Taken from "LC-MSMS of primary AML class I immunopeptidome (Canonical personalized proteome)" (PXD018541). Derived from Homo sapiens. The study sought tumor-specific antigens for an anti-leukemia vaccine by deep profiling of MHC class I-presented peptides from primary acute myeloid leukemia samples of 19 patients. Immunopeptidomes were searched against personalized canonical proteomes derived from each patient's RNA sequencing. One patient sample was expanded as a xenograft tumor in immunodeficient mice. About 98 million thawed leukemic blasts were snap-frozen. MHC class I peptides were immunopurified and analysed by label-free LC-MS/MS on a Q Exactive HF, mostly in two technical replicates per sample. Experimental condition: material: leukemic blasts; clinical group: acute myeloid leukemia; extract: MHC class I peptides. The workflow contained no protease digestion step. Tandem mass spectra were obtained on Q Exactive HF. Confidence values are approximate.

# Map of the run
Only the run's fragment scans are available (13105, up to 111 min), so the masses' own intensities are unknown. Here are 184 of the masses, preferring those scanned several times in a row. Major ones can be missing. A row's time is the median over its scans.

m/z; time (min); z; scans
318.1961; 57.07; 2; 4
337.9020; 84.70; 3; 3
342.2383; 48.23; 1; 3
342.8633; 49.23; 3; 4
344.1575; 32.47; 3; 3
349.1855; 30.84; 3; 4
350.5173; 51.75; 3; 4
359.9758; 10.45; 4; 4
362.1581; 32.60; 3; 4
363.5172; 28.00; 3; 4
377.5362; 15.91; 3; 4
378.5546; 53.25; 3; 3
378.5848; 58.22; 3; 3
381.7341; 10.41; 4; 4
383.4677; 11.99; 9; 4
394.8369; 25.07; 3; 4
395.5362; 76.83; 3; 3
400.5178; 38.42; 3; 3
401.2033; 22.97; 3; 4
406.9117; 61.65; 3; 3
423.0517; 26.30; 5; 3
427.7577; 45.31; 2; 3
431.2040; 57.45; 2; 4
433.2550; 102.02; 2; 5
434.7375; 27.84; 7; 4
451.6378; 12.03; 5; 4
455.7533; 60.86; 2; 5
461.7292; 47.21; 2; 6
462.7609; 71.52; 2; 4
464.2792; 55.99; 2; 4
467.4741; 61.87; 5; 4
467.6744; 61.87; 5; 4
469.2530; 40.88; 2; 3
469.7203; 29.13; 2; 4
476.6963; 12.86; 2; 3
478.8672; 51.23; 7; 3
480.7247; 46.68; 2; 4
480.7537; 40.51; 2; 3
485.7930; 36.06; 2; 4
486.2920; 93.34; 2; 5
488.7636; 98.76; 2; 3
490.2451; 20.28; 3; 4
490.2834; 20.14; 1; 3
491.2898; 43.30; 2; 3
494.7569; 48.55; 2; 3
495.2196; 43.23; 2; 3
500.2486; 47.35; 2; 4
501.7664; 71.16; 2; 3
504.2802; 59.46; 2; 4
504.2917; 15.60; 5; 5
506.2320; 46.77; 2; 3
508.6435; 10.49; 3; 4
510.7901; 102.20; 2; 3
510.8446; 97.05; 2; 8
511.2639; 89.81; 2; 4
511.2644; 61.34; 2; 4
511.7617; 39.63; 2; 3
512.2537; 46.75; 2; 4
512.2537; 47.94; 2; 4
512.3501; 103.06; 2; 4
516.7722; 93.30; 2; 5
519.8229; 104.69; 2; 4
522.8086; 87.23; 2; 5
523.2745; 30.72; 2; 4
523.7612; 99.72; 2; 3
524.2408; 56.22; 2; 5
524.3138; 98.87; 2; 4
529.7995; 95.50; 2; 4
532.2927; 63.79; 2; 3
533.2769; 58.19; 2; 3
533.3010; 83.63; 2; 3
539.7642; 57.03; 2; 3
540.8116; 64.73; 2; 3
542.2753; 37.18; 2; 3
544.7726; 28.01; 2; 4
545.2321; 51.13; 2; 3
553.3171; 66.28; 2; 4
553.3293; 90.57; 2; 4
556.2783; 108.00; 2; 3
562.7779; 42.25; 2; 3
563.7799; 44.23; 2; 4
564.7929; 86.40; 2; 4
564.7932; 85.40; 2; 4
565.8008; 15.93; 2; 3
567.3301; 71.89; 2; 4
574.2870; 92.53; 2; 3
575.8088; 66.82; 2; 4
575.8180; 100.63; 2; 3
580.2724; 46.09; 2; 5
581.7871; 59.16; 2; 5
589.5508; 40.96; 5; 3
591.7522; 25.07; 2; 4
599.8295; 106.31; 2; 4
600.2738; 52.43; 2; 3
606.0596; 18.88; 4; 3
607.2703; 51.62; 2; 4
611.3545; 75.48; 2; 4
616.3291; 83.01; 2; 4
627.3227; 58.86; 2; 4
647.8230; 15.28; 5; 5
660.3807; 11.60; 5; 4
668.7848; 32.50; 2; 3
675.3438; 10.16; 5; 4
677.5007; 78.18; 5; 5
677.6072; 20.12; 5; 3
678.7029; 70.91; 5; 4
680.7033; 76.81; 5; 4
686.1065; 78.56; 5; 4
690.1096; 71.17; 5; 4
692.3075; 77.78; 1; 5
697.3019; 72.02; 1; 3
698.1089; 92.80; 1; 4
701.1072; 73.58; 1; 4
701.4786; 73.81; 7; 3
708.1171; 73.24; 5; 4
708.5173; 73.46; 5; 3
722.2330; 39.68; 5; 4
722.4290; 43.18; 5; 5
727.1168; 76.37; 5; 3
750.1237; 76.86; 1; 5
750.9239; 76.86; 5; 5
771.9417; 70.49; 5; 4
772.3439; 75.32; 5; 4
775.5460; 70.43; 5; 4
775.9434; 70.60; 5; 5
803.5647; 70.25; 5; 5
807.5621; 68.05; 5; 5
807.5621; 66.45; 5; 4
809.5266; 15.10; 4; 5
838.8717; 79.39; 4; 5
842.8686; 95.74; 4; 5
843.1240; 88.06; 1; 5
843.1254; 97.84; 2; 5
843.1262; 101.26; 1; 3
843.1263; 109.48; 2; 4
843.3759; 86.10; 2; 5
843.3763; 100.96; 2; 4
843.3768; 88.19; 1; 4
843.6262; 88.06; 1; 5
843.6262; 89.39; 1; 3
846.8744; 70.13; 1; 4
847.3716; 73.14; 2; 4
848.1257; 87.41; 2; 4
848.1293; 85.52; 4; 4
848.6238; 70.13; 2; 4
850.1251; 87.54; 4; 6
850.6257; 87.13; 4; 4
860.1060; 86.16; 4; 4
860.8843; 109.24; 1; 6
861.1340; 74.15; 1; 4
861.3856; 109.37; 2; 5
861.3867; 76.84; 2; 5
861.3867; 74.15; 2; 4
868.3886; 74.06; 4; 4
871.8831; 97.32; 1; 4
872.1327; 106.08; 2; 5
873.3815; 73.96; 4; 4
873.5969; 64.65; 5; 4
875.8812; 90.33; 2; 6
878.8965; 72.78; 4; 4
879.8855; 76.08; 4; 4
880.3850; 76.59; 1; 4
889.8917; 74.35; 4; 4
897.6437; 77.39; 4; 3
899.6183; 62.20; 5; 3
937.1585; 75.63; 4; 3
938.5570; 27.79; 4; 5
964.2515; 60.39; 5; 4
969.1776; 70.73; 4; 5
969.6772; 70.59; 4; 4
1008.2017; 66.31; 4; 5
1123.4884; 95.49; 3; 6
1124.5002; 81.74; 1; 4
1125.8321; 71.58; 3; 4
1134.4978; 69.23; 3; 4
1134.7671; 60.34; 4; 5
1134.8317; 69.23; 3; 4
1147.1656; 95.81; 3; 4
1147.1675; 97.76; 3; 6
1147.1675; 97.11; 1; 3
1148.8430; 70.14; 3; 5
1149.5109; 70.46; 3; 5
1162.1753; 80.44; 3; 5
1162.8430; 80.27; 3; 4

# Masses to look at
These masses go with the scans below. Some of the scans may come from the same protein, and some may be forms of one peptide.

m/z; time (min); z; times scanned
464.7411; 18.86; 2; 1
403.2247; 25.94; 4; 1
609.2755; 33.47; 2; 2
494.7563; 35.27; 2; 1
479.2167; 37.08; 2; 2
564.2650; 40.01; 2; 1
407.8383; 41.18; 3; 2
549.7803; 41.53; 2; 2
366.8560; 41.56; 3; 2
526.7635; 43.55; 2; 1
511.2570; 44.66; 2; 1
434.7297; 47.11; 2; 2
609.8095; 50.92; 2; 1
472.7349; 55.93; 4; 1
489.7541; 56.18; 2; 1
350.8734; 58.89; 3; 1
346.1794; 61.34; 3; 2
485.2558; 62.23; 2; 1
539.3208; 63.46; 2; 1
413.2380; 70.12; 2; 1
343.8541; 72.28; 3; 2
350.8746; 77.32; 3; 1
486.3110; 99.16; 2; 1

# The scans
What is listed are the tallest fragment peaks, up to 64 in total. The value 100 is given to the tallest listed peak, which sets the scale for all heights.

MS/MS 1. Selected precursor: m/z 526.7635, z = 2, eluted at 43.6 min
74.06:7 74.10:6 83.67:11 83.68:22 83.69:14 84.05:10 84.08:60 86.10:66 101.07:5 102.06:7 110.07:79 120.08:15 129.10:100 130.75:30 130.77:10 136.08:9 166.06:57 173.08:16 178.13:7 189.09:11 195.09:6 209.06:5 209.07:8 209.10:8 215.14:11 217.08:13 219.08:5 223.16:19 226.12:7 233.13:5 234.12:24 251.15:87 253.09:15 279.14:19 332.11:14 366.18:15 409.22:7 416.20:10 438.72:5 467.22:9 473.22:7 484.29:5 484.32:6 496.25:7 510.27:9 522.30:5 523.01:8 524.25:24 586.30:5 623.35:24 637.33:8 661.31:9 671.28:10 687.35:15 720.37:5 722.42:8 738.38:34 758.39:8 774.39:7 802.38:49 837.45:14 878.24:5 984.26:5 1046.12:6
Proposed sequence: IHDTLGHM[Oxidation]L (prob. 99%)
Fragment annotation: 74.06 [imm(T)], 86.10 [imm(L/I)], 110.07 [imm(H)], 215.14 [y2-CH4SO+], 223.16 [a2+], 251.15 [b2+], 279.14 [y2+], 366.18 [b3+], 409.22 [y4-CH4SO+], 416.20 [y3+], 467.22 [b4+], 473.22 [y4+], 522.30 [y5-CH4SO+], 586.30 [y5+], 623.35 [y6-CH4SO+], 637.33 [b6+], 687.35 [y6+], 738.38 [y7-CH4SO+], 774.39 [b7+], 802.38 [y7+]

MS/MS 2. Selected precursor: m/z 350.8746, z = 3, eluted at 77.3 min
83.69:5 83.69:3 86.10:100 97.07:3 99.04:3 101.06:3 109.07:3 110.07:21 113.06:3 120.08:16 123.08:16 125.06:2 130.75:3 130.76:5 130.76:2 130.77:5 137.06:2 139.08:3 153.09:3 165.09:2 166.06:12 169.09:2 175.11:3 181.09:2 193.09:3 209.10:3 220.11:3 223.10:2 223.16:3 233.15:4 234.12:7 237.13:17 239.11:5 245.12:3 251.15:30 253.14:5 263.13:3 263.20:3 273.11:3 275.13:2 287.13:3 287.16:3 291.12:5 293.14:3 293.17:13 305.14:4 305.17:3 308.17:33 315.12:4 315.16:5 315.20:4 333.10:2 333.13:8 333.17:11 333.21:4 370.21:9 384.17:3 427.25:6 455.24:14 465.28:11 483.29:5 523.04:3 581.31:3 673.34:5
Proposed sequence: VHAFLIHTL (prob. 99%)
Fragment annotation: 86.10 [imm(L/I)], 110.07 [imm(H)], 120.08 [imm(F)], 209.10 [int HA], 223.16 [int IH-CO], 233.15 [y2+], 237.13 [b2+], 239.11 [int HT], 251.15 [int IH], 308.17 [b3+], 370.21 [y3+], 427.25 [a4+], 455.24 [b4+], 465.28 [y4-H2O+], 483.29 [y4+]

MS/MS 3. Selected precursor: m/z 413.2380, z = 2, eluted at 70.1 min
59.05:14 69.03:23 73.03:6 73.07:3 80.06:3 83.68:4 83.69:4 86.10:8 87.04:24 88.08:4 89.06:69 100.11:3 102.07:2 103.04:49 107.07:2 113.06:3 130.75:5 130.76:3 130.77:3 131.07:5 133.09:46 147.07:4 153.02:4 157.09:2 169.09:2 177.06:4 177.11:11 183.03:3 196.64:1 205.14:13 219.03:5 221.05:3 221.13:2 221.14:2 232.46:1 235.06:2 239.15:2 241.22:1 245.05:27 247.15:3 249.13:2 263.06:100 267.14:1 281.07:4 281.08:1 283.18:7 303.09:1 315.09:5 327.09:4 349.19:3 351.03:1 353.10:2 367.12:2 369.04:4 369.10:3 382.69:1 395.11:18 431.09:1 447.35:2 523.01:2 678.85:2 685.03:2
Proposed sequence: unassigned

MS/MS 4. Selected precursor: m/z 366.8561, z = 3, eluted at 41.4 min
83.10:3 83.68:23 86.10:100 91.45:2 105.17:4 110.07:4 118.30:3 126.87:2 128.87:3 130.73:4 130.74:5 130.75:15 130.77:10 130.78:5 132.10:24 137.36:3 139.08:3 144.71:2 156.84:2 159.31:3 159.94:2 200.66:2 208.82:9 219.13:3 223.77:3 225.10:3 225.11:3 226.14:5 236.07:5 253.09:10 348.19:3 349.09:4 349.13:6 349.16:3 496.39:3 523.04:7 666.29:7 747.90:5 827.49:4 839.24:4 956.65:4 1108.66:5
Proposed sequence: DHQREITSL (prob. 99%)
Fragment annotation: 86.10 [imm(L/I)], 110.07 [imm(H)], 132.10 [y1+], 219.13 [y2+], 225.10 [a2+], 253.09 [b2+], 666.29 [b5+]

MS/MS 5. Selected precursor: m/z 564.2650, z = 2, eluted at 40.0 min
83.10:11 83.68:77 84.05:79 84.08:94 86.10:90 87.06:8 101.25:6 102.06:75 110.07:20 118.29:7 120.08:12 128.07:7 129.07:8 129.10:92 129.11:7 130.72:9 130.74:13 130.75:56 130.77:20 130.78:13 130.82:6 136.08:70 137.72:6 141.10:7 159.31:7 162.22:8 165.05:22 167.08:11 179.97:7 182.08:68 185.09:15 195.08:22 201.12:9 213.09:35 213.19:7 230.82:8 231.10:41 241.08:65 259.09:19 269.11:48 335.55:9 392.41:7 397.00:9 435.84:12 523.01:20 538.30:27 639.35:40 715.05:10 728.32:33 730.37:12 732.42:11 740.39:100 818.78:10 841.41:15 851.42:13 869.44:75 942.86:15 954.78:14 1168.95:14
Proposed sequence: EEETTRISY (prob. 99%)
Fragment annotation: 84.05 [imm(E-H2O)], 86.10 [imm(L/I)], 102.06 [a1+], 136.08 [imm(Y)], 182.08 [y1+], 201.12 [int IS], 231.10 [a2+], 241.08 [b2-H2O+], 259.09 [b2+], 269.11 [y2+], 538.30 [y4+], 639.35 [y5+], 728.32 [b6-H2O+], 740.39 [y6+], 841.41 [b7-H2O+], 851.42 [y7-H2O+], 869.44 [y7+]

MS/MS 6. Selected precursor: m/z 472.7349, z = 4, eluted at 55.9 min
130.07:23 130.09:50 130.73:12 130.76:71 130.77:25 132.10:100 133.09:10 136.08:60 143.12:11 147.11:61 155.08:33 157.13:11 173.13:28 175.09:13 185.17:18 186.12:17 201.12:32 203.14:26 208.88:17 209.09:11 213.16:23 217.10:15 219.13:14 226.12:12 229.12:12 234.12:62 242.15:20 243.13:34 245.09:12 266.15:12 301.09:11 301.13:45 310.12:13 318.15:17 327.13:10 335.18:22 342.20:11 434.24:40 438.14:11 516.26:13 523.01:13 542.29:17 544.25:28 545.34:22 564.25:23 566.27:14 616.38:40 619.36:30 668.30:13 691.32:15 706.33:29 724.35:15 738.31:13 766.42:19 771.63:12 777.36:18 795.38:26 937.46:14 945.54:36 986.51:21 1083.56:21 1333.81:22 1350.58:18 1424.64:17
Proposed sequence: NFDKYHPGYFGKVGMK (prob. 99%)
Fragment annotation: 130.09 [y1-NH3+], 136.08 [imm(Y)], 147.11 [y1+], 234.12 [a2+], 245.09 [b2-NH3+], 318.15 [y3-NH3+], 335.18 [y3+], 434.24 [y4+], 542.29 [y10++], 544.25 [int DKYH], 619.36 [y6+], 668.30 [b5+], 766.42 [y7+], 986.51 [y9+], 1083.56 [y10+]

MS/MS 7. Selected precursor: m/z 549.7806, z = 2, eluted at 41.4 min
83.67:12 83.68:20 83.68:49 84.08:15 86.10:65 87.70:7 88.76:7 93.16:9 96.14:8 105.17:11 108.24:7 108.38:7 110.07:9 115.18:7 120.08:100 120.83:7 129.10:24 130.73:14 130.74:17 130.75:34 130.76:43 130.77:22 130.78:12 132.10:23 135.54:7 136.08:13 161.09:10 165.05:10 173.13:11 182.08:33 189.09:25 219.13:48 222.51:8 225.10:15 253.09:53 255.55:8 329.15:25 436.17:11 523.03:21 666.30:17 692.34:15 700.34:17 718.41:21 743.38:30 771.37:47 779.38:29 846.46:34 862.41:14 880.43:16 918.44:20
Same neutral mass as scan 4, in a different charge state and at about the same time. Shared peaks include that scan's b2+, b5+, y1+ and y2+.
Proposed sequence: DHQREITSL (prob. 99%)
Fragment annotation: 86.10 [imm(L/I)], 110.07 [imm(H)], 132.10 [y1+], 219.13 [y2+], 225.10 [a2+], 253.09 [b2+], 666.30 [b5+], 718.41 [y6+], 779.38 [b6+], 846.46 [y7+], 862.41 [b7-H2O+], 880.43 [b7+]

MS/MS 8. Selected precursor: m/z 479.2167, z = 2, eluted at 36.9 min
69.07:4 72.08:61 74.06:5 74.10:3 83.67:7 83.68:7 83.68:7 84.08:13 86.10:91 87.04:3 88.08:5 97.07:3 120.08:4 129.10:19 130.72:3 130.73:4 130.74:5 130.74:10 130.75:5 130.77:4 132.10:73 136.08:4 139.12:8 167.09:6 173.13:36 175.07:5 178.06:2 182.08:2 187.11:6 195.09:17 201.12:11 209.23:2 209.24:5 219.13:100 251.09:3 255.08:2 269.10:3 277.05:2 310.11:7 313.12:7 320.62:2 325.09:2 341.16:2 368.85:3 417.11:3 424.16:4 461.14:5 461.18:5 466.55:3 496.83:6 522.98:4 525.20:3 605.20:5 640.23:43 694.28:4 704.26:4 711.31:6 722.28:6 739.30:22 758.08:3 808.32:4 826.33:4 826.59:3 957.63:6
Proposed sequence: GHDNTDVSI (prob. 99%)
Fragment annotation: 72.08 [imm(V)], 74.06 [imm(T)], 86.10 [imm(L/I)], 132.10 [y1+], 167.09 [a2+], 187.11 [int VS], 195.09 [b2+], 201.12 [y2-H2O+], 219.13 [y2+], 310.11 [b3+], 320.62 [b6++], 424.16 [b4+], 525.20 [b5+], 640.23 [b6+], 711.31 [a7+], 722.28 [b7-NH3+], 739.30 [b7+], 808.32 [b8-H2O+], 826.33 [b8+]

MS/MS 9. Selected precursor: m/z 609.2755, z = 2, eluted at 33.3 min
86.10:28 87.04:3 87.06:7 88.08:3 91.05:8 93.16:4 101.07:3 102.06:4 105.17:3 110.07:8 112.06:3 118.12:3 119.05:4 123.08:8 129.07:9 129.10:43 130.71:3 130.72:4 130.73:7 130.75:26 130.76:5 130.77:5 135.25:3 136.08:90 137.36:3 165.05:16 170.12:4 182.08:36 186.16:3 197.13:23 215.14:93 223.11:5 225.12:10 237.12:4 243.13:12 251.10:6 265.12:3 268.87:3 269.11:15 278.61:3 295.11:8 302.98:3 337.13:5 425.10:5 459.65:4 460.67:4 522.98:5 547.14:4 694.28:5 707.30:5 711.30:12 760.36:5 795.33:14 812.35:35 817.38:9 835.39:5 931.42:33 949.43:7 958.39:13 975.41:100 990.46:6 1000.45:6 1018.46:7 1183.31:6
Proposed sequence: EIYTRDGNSY (prob. 99%)
Fragment annotation: 86.10 [imm(L/I)], 87.06 [imm(N)], 102.06 [a1+], 136.08 [imm(Y)], 182.08 [y1+], 215.14 [a2+], 225.12 [b2-H2O+], 237.12 [int YT-CO], 243.13 [b2+], 251.10 [y2-H2O+], 265.12 [int YT], 269.11 [y2+], 694.28 [y6-NH3+], 711.30 [y6+], 760.36 [b6-H2O+], 795.33 [y7-NH3+], 812.35 [y7+], 817.38 [b7-H2O+], 835.39 [b7+], 931.42 [b8-H2O+], 949.43 [b8+], 958.39 [y8-NH3+], 975.41 [y8+], 1018.46 [b9-H2O+]

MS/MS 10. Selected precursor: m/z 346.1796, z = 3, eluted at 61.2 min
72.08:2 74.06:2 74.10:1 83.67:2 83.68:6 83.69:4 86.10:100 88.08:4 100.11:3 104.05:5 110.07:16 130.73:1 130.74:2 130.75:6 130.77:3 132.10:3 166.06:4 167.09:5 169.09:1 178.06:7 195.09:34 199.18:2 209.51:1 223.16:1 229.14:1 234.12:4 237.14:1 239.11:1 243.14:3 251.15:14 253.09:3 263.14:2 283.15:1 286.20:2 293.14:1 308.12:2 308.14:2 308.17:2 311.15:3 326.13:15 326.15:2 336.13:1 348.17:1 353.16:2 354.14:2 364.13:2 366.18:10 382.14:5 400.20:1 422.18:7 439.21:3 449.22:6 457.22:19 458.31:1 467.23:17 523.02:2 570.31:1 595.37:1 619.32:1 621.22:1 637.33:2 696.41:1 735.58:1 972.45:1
Against scan 1, the neutral mass is about 16.00 Da lighter. Shared peaks include that scan's b2+, b3+, b4+ and b6+. Moved by the same mass: scan 1's y2+ to 263.14, y3+ to 400.20, y4+ to 457.22, y5+ to 570.31.
Proposed sequence: IHDTLGHML (prob. 99%)
Fragment annotation: 74.06 [imm(T)], 86.10 [imm(L/I)], 104.05 [imm(M)], 110.07 [imm(H)], 132.10 [y1+], 167.09 [int GH-CO], 195.09 [int GH], 223.16 [a2+], 251.15 [b2+], 253.09 [int HD], 263.14 [y2+], 308.17 [int LGH], 326.13 [int GHM], 336.13 [int HDT-H2O], 348.17 [b3-H2O+], 354.14 [int HDT], 366.18 [b3+], 400.20 [y3+], 439.21 [y4-H2O+], 449.22 [b4-H2O+], 457.22 [y4+], 467.23 [b4+], 570.31 [y5+], 619.32 [b6-H2O+], 637.33 [b6+]

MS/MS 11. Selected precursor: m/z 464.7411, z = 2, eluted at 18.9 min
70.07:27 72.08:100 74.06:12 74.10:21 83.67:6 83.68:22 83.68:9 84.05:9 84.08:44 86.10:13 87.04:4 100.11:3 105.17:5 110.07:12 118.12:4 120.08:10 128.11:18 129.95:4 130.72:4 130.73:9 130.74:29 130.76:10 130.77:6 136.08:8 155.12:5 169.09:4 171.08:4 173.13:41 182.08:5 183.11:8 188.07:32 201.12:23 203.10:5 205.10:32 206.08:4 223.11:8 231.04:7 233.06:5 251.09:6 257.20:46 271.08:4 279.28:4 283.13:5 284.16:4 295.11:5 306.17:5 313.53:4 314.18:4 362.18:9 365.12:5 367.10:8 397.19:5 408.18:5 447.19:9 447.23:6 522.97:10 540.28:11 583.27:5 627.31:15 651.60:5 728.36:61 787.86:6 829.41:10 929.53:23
Proposed sequence: VTTSTRTY (prob. 98%)
Fragment annotation: 72.08 [imm(V)], 74.06 [imm(T)], 136.08 [imm(Y)], 173.13 [a2+], 182.08 [y1+], 183.11 [b2-H2O+], 201.12 [b2+], 283.13 [y2+], 284.16 [b3-H2O+], 540.28 [y4+], 627.31 [y5+], 728.36 [y6+], 829.41 [y7+]

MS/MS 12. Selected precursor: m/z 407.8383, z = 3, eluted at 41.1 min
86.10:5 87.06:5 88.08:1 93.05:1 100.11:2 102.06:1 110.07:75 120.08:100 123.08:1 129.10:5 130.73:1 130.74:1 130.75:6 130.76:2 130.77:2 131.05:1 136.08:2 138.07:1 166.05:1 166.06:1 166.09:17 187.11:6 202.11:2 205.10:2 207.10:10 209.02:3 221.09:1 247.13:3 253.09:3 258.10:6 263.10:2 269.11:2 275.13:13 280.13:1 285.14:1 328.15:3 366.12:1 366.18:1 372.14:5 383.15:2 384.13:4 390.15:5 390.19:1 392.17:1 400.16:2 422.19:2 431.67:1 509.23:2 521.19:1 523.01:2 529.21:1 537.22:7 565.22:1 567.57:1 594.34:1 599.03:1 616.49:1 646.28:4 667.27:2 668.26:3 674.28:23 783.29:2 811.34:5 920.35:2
Proposed sequence: HHDFHHMNF (prob. 99%)
Fragment annotation: 87.06 [imm(N)], 110.07 [imm(H)], 120.08 [imm(F)], 138.07 [b2++], 166.09 [y1+], 247.13 [a2+], 253.09 [int HD], 263.10 [y2-NH3+], 269.11 [int HM], 275.13 [b2+], 280.13 [y2+], 285.14 [int FH], 372.14 [b3-H2O+], 383.15 [int HMN], 390.15 [b3+], 400.16 [int HDF], 422.19 [int FHH], 509.23 [a4+], 537.22 [b4+], 646.28 [a5+], 668.26 [y5-NH3+], 674.28 [b5+], 811.34 [b6+]

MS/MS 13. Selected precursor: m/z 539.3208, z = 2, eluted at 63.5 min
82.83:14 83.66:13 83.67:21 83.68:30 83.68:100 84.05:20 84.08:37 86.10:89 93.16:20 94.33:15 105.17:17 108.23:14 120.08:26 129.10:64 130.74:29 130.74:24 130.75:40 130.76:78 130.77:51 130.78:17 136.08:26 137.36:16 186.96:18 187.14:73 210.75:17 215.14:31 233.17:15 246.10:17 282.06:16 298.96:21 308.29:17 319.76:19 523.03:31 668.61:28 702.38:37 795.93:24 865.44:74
Proposed sequence: no peptide assigned

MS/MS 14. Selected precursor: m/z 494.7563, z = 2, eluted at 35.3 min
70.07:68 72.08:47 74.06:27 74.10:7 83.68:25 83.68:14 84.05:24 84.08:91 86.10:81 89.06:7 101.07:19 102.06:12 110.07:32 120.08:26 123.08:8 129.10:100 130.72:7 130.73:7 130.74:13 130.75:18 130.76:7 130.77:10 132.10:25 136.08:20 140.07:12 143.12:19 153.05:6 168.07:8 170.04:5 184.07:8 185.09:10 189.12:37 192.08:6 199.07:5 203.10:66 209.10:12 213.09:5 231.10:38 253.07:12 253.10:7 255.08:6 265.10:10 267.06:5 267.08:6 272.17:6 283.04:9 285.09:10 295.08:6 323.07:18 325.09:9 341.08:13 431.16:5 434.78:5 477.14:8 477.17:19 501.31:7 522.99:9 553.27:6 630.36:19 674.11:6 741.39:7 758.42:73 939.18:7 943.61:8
Proposed sequence: TEQERGVGI (prob. 99%)
Fragment annotation: 72.08 [imm(V)], 74.06 [a1+], 84.05 [imm(E-H2O)], 86.10 [imm(L/I)], 101.07 [imm(Q)], 102.06 [imm(E)], 132.10 [y1+], 189.12 [y2+], 203.10 [a2+], 213.09 [b2-H2O+], 231.10 [b2+], 501.31 [y5+], 630.36 [y6+], 741.39 [y7-NH3+], 758.42 [y7+]

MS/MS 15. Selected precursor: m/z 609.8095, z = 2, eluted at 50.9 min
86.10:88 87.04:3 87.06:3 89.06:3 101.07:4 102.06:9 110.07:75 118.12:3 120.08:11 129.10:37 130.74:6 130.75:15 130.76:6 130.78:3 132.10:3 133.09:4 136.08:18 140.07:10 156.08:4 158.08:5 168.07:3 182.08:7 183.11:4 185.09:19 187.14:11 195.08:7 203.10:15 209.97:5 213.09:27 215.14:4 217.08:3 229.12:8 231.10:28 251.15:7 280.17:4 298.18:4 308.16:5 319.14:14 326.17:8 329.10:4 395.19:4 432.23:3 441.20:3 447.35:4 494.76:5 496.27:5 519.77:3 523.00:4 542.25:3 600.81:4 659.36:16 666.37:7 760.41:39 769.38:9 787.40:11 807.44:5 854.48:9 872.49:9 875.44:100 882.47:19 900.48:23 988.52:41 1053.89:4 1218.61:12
Proposed sequence: ETIDTARLHY (prob. 99%)
Fragment annotation: 86.10 [imm(L/I)], 102.06 [a1+], 110.07 [imm(H)], 136.08 [imm(Y)], 182.08 [y1+], 187.14 [int TI-CO], 203.10 [a2+], 213.09 [b2-H2O+], 215.14 [int TI], 217.08 [int DT], 229.12 [int ID], 231.10 [b2+], 251.15 [int LH], 319.14 [y2+], 326.17 [b3-H2O+], 432.23 [y3+], 441.20 [b4-H2O+], 494.76 [y8++], 542.25 [b5-H2O+], 600.81 [precursor-H2O++], 659.36 [y5+], 760.41 [y6+], 769.38 [b7-H2O+], 787.40 [b7+], 872.49 [a8+], 875.44 [y7+], 882.47 [b8-H2O+], 900.48 [b8+], 988.52 [y8+], 1218.61 [precursor+]

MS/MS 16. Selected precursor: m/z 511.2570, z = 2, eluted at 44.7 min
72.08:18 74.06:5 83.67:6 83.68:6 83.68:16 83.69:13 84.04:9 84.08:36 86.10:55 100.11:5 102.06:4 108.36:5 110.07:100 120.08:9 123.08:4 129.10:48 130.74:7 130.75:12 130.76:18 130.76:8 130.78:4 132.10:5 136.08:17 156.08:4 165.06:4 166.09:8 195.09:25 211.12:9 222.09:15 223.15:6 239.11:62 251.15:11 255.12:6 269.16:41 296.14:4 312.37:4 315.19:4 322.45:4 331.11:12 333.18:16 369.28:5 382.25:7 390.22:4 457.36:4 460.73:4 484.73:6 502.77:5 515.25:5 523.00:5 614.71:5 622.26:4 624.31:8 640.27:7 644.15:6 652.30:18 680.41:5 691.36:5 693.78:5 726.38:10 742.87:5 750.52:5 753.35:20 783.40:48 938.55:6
Proposed sequence: THGSEQLHL (prob. 99%)
Fragment annotation: 74.06 [a1+], 84.04 [imm(E-H2O)], 86.10 [imm(L/I)], 102.06 [imm(E)], 110.07 [imm(H)], 132.10 [y1+], 195.09 [int HG], 211.12 [a2+], 239.11 [b2+], 251.15 [y2-H2O+], 269.16 [y2+], 296.14 [b3+], 382.25 [y3+], 460.73 [y8++], 622.26 [b6-H2O+], 640.27 [b6+], 726.38 [y6+], 753.35 [b7+], 783.40 [y7+]

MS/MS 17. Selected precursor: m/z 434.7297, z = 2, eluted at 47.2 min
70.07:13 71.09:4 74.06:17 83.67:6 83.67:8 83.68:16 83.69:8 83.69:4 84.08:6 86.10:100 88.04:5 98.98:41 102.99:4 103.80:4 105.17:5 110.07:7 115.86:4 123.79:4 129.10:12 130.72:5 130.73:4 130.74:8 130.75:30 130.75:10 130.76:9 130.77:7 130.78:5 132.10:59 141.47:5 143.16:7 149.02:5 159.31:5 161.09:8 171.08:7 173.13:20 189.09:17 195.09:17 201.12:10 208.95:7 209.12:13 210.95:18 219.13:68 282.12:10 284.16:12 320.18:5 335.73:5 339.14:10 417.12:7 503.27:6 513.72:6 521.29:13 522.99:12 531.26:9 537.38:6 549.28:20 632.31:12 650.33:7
Proposed sequence: GHSGPITSI (prob. 99%)
Fragment annotation: 70.07 [imm(P)], 74.06 [imm(T)], 86.10 [imm(L/I)], 110.07 [imm(H)], 132.10 [y1+], 161.09 [int TS-CO], 171.08 [int TS-H2O], 189.09 [int TS], 195.09 [b2+], 201.12 [y2-H2O+], 219.13 [y2+], 282.12 [b3+], 320.18 [y3+], 339.14 [b4+], 521.29 [a6+], 531.26 [b6-H2O+], 549.28 [b6+], 632.31 [b7-H2O+], 650.33 [b7+]

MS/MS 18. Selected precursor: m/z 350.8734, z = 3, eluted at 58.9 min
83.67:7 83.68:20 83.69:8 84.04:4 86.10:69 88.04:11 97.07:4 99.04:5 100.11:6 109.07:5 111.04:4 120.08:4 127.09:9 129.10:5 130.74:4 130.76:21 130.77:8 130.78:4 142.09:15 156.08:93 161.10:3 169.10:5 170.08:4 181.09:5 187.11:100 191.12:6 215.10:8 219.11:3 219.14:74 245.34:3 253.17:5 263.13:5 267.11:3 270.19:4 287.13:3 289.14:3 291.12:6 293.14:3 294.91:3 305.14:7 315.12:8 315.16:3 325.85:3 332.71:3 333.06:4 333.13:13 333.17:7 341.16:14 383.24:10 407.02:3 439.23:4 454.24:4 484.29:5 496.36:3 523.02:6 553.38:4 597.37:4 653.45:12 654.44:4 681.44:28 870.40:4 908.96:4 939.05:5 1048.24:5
Proposed sequence: DVIRLIGQH (prob. 98%)
Fragment annotation: 84.04 [imm(Q-NH3)], 86.10 [imm(L/I)], 88.04 [a1+], 156.08 [y1+], 187.11 [a2+], 215.10 [b2+], 219.11 [y4-NH3++], 267.11 [y2-NH3+], 270.19 [int IR], 341.16 [y3+], 454.24 [y4+], 484.29 [b4+], 496.36 [int IRLI], 597.37 [b5+]

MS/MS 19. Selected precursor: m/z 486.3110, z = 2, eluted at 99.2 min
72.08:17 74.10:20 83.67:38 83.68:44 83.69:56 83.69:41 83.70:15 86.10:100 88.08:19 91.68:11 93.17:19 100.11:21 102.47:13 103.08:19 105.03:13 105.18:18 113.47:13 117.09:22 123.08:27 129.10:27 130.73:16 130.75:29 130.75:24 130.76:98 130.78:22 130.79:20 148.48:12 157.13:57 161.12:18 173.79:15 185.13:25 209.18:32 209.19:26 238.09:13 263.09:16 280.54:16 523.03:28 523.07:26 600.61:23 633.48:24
Proposed sequence: unassigned

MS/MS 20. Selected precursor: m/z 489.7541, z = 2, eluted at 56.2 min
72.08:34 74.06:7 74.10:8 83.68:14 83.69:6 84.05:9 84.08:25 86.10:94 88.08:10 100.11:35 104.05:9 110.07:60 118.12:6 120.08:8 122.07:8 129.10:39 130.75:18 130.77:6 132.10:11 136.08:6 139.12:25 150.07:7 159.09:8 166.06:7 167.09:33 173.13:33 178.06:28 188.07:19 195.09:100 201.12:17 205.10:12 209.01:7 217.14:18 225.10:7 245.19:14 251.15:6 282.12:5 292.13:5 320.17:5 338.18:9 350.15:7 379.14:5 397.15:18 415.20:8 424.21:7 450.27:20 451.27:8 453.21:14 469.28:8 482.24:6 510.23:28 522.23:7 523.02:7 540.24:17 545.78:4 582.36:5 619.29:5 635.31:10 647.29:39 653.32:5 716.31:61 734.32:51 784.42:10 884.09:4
Proposed sequence: GHSDIHSLL (prob. 99%)
Fragment annotation: 86.10 [imm(L/I)], 110.07 [imm(H)], 132.10 [y1+], 167.09 [a2+], 173.13 [int SL-CO], 195.09 [b2+], 201.12 [int SL], 225.10 [int HS], 245.19 [y2+], 251.15 [int IH], 282.12 [b3+], 320.17 [int IHS-H2O], 338.18 [int IHS], 379.14 [b4-H2O+], 397.15 [b4+], 415.20 [b8-H2O++], 424.21 [b8++], 451.27 [y4-H2O+], 453.21 [int HSDI], 469.28 [y4+], 482.24 [a5+], 510.23 [b5+], 582.36 [y5+], 619.29 [a6+], 647.29 [b6+], 716.31 [b7-H2O+], 734.32 [b7+], 784.42 [y7+]

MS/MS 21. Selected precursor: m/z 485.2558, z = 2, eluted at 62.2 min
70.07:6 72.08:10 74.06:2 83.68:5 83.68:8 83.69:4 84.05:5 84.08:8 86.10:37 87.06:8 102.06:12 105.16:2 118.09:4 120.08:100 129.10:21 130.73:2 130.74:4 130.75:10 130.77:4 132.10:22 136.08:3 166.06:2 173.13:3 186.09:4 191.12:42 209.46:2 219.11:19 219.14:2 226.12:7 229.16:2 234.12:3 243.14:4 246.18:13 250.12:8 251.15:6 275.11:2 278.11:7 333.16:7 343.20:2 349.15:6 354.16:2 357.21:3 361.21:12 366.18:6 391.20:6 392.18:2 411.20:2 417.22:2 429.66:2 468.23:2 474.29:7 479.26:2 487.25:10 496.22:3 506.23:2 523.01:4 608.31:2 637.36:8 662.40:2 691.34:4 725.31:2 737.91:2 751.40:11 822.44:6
Proposed sequence: FANYIDKV (prob. 99%)
Fragment annotation: 72.08 [imm(V)], 84.08 [imm(K-NH3)], 86.10 [imm(L/I)], 87.06 [imm(N)], 118.09 [y1+], 120.08 [imm(F)], 136.08 [imm(Y)], 186.09 [int AN], 191.12 [a2+], 219.11 [b2+], 229.16 [y2-NH3+], 246.18 [y2+], 250.12 [int NY-CO], 278.11 [int NY], 333.16 [b3+], 343.20 [y3-H2O+], 349.15 [int ANY], 357.21 [int IDK], 361.21 [y3+], 391.20 [int NYI], 392.18 [int YID], 468.23 [a4+], 474.29 [y4+], 496.22 [b4+], 506.23 [int NYID], 637.36 [y5+], 751.40 [y6+], 822.44 [y7+]

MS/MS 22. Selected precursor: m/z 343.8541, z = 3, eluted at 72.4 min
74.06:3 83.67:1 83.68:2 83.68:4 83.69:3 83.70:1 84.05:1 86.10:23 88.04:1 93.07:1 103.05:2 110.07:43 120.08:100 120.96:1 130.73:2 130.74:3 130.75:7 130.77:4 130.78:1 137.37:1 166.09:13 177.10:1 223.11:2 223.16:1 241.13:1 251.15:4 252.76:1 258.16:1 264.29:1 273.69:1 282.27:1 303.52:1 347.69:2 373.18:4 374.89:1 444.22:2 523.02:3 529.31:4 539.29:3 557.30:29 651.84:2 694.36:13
Proposed sequence: TRDALHLGF (prob. 99%)
Fragment annotation: 74.06 [a1+], 86.10 [imm(L/I)], 88.04 [imm(D)], 110.07 [imm(H)], 120.08 [imm(F)], 166.09 [y1+], 223.11 [y2+], 223.16 [int LH-CO], 241.13 [b2-NH3+], 251.15 [int LH], 258.16 [b2+], 347.69 [b6++], 373.18 [b3+], 444.22 [b4+], 529.31 [a5+], 539.29 [b5-H2O+], 557.30 [b5+], 694.36 [b6+]

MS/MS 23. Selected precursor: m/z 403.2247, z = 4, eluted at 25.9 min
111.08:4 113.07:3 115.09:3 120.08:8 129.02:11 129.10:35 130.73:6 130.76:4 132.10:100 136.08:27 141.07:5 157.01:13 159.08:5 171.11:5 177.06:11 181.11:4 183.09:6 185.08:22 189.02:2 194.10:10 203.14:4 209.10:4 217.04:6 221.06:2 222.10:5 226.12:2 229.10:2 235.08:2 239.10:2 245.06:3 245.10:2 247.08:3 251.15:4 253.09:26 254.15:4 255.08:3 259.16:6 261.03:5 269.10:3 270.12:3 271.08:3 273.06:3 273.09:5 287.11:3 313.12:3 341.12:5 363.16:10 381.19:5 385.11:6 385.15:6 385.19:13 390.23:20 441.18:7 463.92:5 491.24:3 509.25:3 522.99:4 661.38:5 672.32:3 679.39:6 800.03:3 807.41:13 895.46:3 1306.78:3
Proposed sequence: HDKQYKKAHLGTAL (prob. 90%)
Fragment annotation: 132.10 [y1+], 136.08 [imm(Y)], 203.14 [y2+], 235.08 [b2-H2O+], 253.09 [b2+], 381.19 [b3+], 491.24 [b4-H2O+], 509.25 [b4+], 672.32 [b5+]

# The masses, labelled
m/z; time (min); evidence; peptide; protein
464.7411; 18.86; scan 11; VTTSTRTY; VIM
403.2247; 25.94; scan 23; HDKQYKKAHLGTAL; RPS23
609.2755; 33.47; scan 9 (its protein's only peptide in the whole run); EIYTRDGNSY; LY75 (rests on one peptide)
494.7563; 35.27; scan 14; TEQERGVGI; EFTUD2
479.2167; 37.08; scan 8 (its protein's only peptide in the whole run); GHDNTDVSI; CTNNBL1 (rests on one peptide)
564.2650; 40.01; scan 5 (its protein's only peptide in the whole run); EEETTRISY; TXNL1 (rests on one peptide)
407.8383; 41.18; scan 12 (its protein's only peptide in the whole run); HHDFHHMNF; MSMO1 (rests on one peptide)
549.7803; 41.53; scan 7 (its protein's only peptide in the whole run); DHQREITSL; CLIP1 (rests on one peptide)
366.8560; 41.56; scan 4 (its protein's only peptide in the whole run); DHQREITSL; CLIP1 (rests on one peptide)
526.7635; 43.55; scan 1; IHDTLGHM[Oxidation]L; HEATR5B
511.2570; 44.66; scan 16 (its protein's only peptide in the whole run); THGSEQLHL; IGSF10 (rests on one peptide)
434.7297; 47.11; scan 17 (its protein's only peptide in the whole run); GHSGPITSI; PRPF19 (rests on one peptide)
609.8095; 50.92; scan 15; ETIDTARLHY; HEATR5B
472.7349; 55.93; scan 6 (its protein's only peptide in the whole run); NFDKYHPGYFGKVGMK; RPL27A (rests on one peptide)
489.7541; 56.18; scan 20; GHSDIHSLL; TCF12
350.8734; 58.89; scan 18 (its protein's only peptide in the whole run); DVIRLIGQH; WDR26 (rests on one peptide)
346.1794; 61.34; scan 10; IHDTLGHML; HEATR5B
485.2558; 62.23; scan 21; FANYIDKV; VIM
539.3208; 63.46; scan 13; not assigned; -
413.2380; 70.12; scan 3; not assigned; -
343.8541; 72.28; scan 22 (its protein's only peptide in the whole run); TRDALHLGF; ZFP36L2 (rests on one peptide)
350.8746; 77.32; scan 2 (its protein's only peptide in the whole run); VHAFLIHTL; AP5S1 (rests on one peptide)
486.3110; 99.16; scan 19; not assigned; -

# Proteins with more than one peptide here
- Scans 1, 10 and 15: 2 peptides of HEAT repeat-containing protein 5B (HEATR5B, Q9P2D3). These scans cover residues 1169-1177 and 1515-1524 of its 2071 residues.
- Scans 11 and 21: 2 peptides of Vimentin (VIM, P08670). These scans cover residues 31-38 and 114-121 of its 466 residues.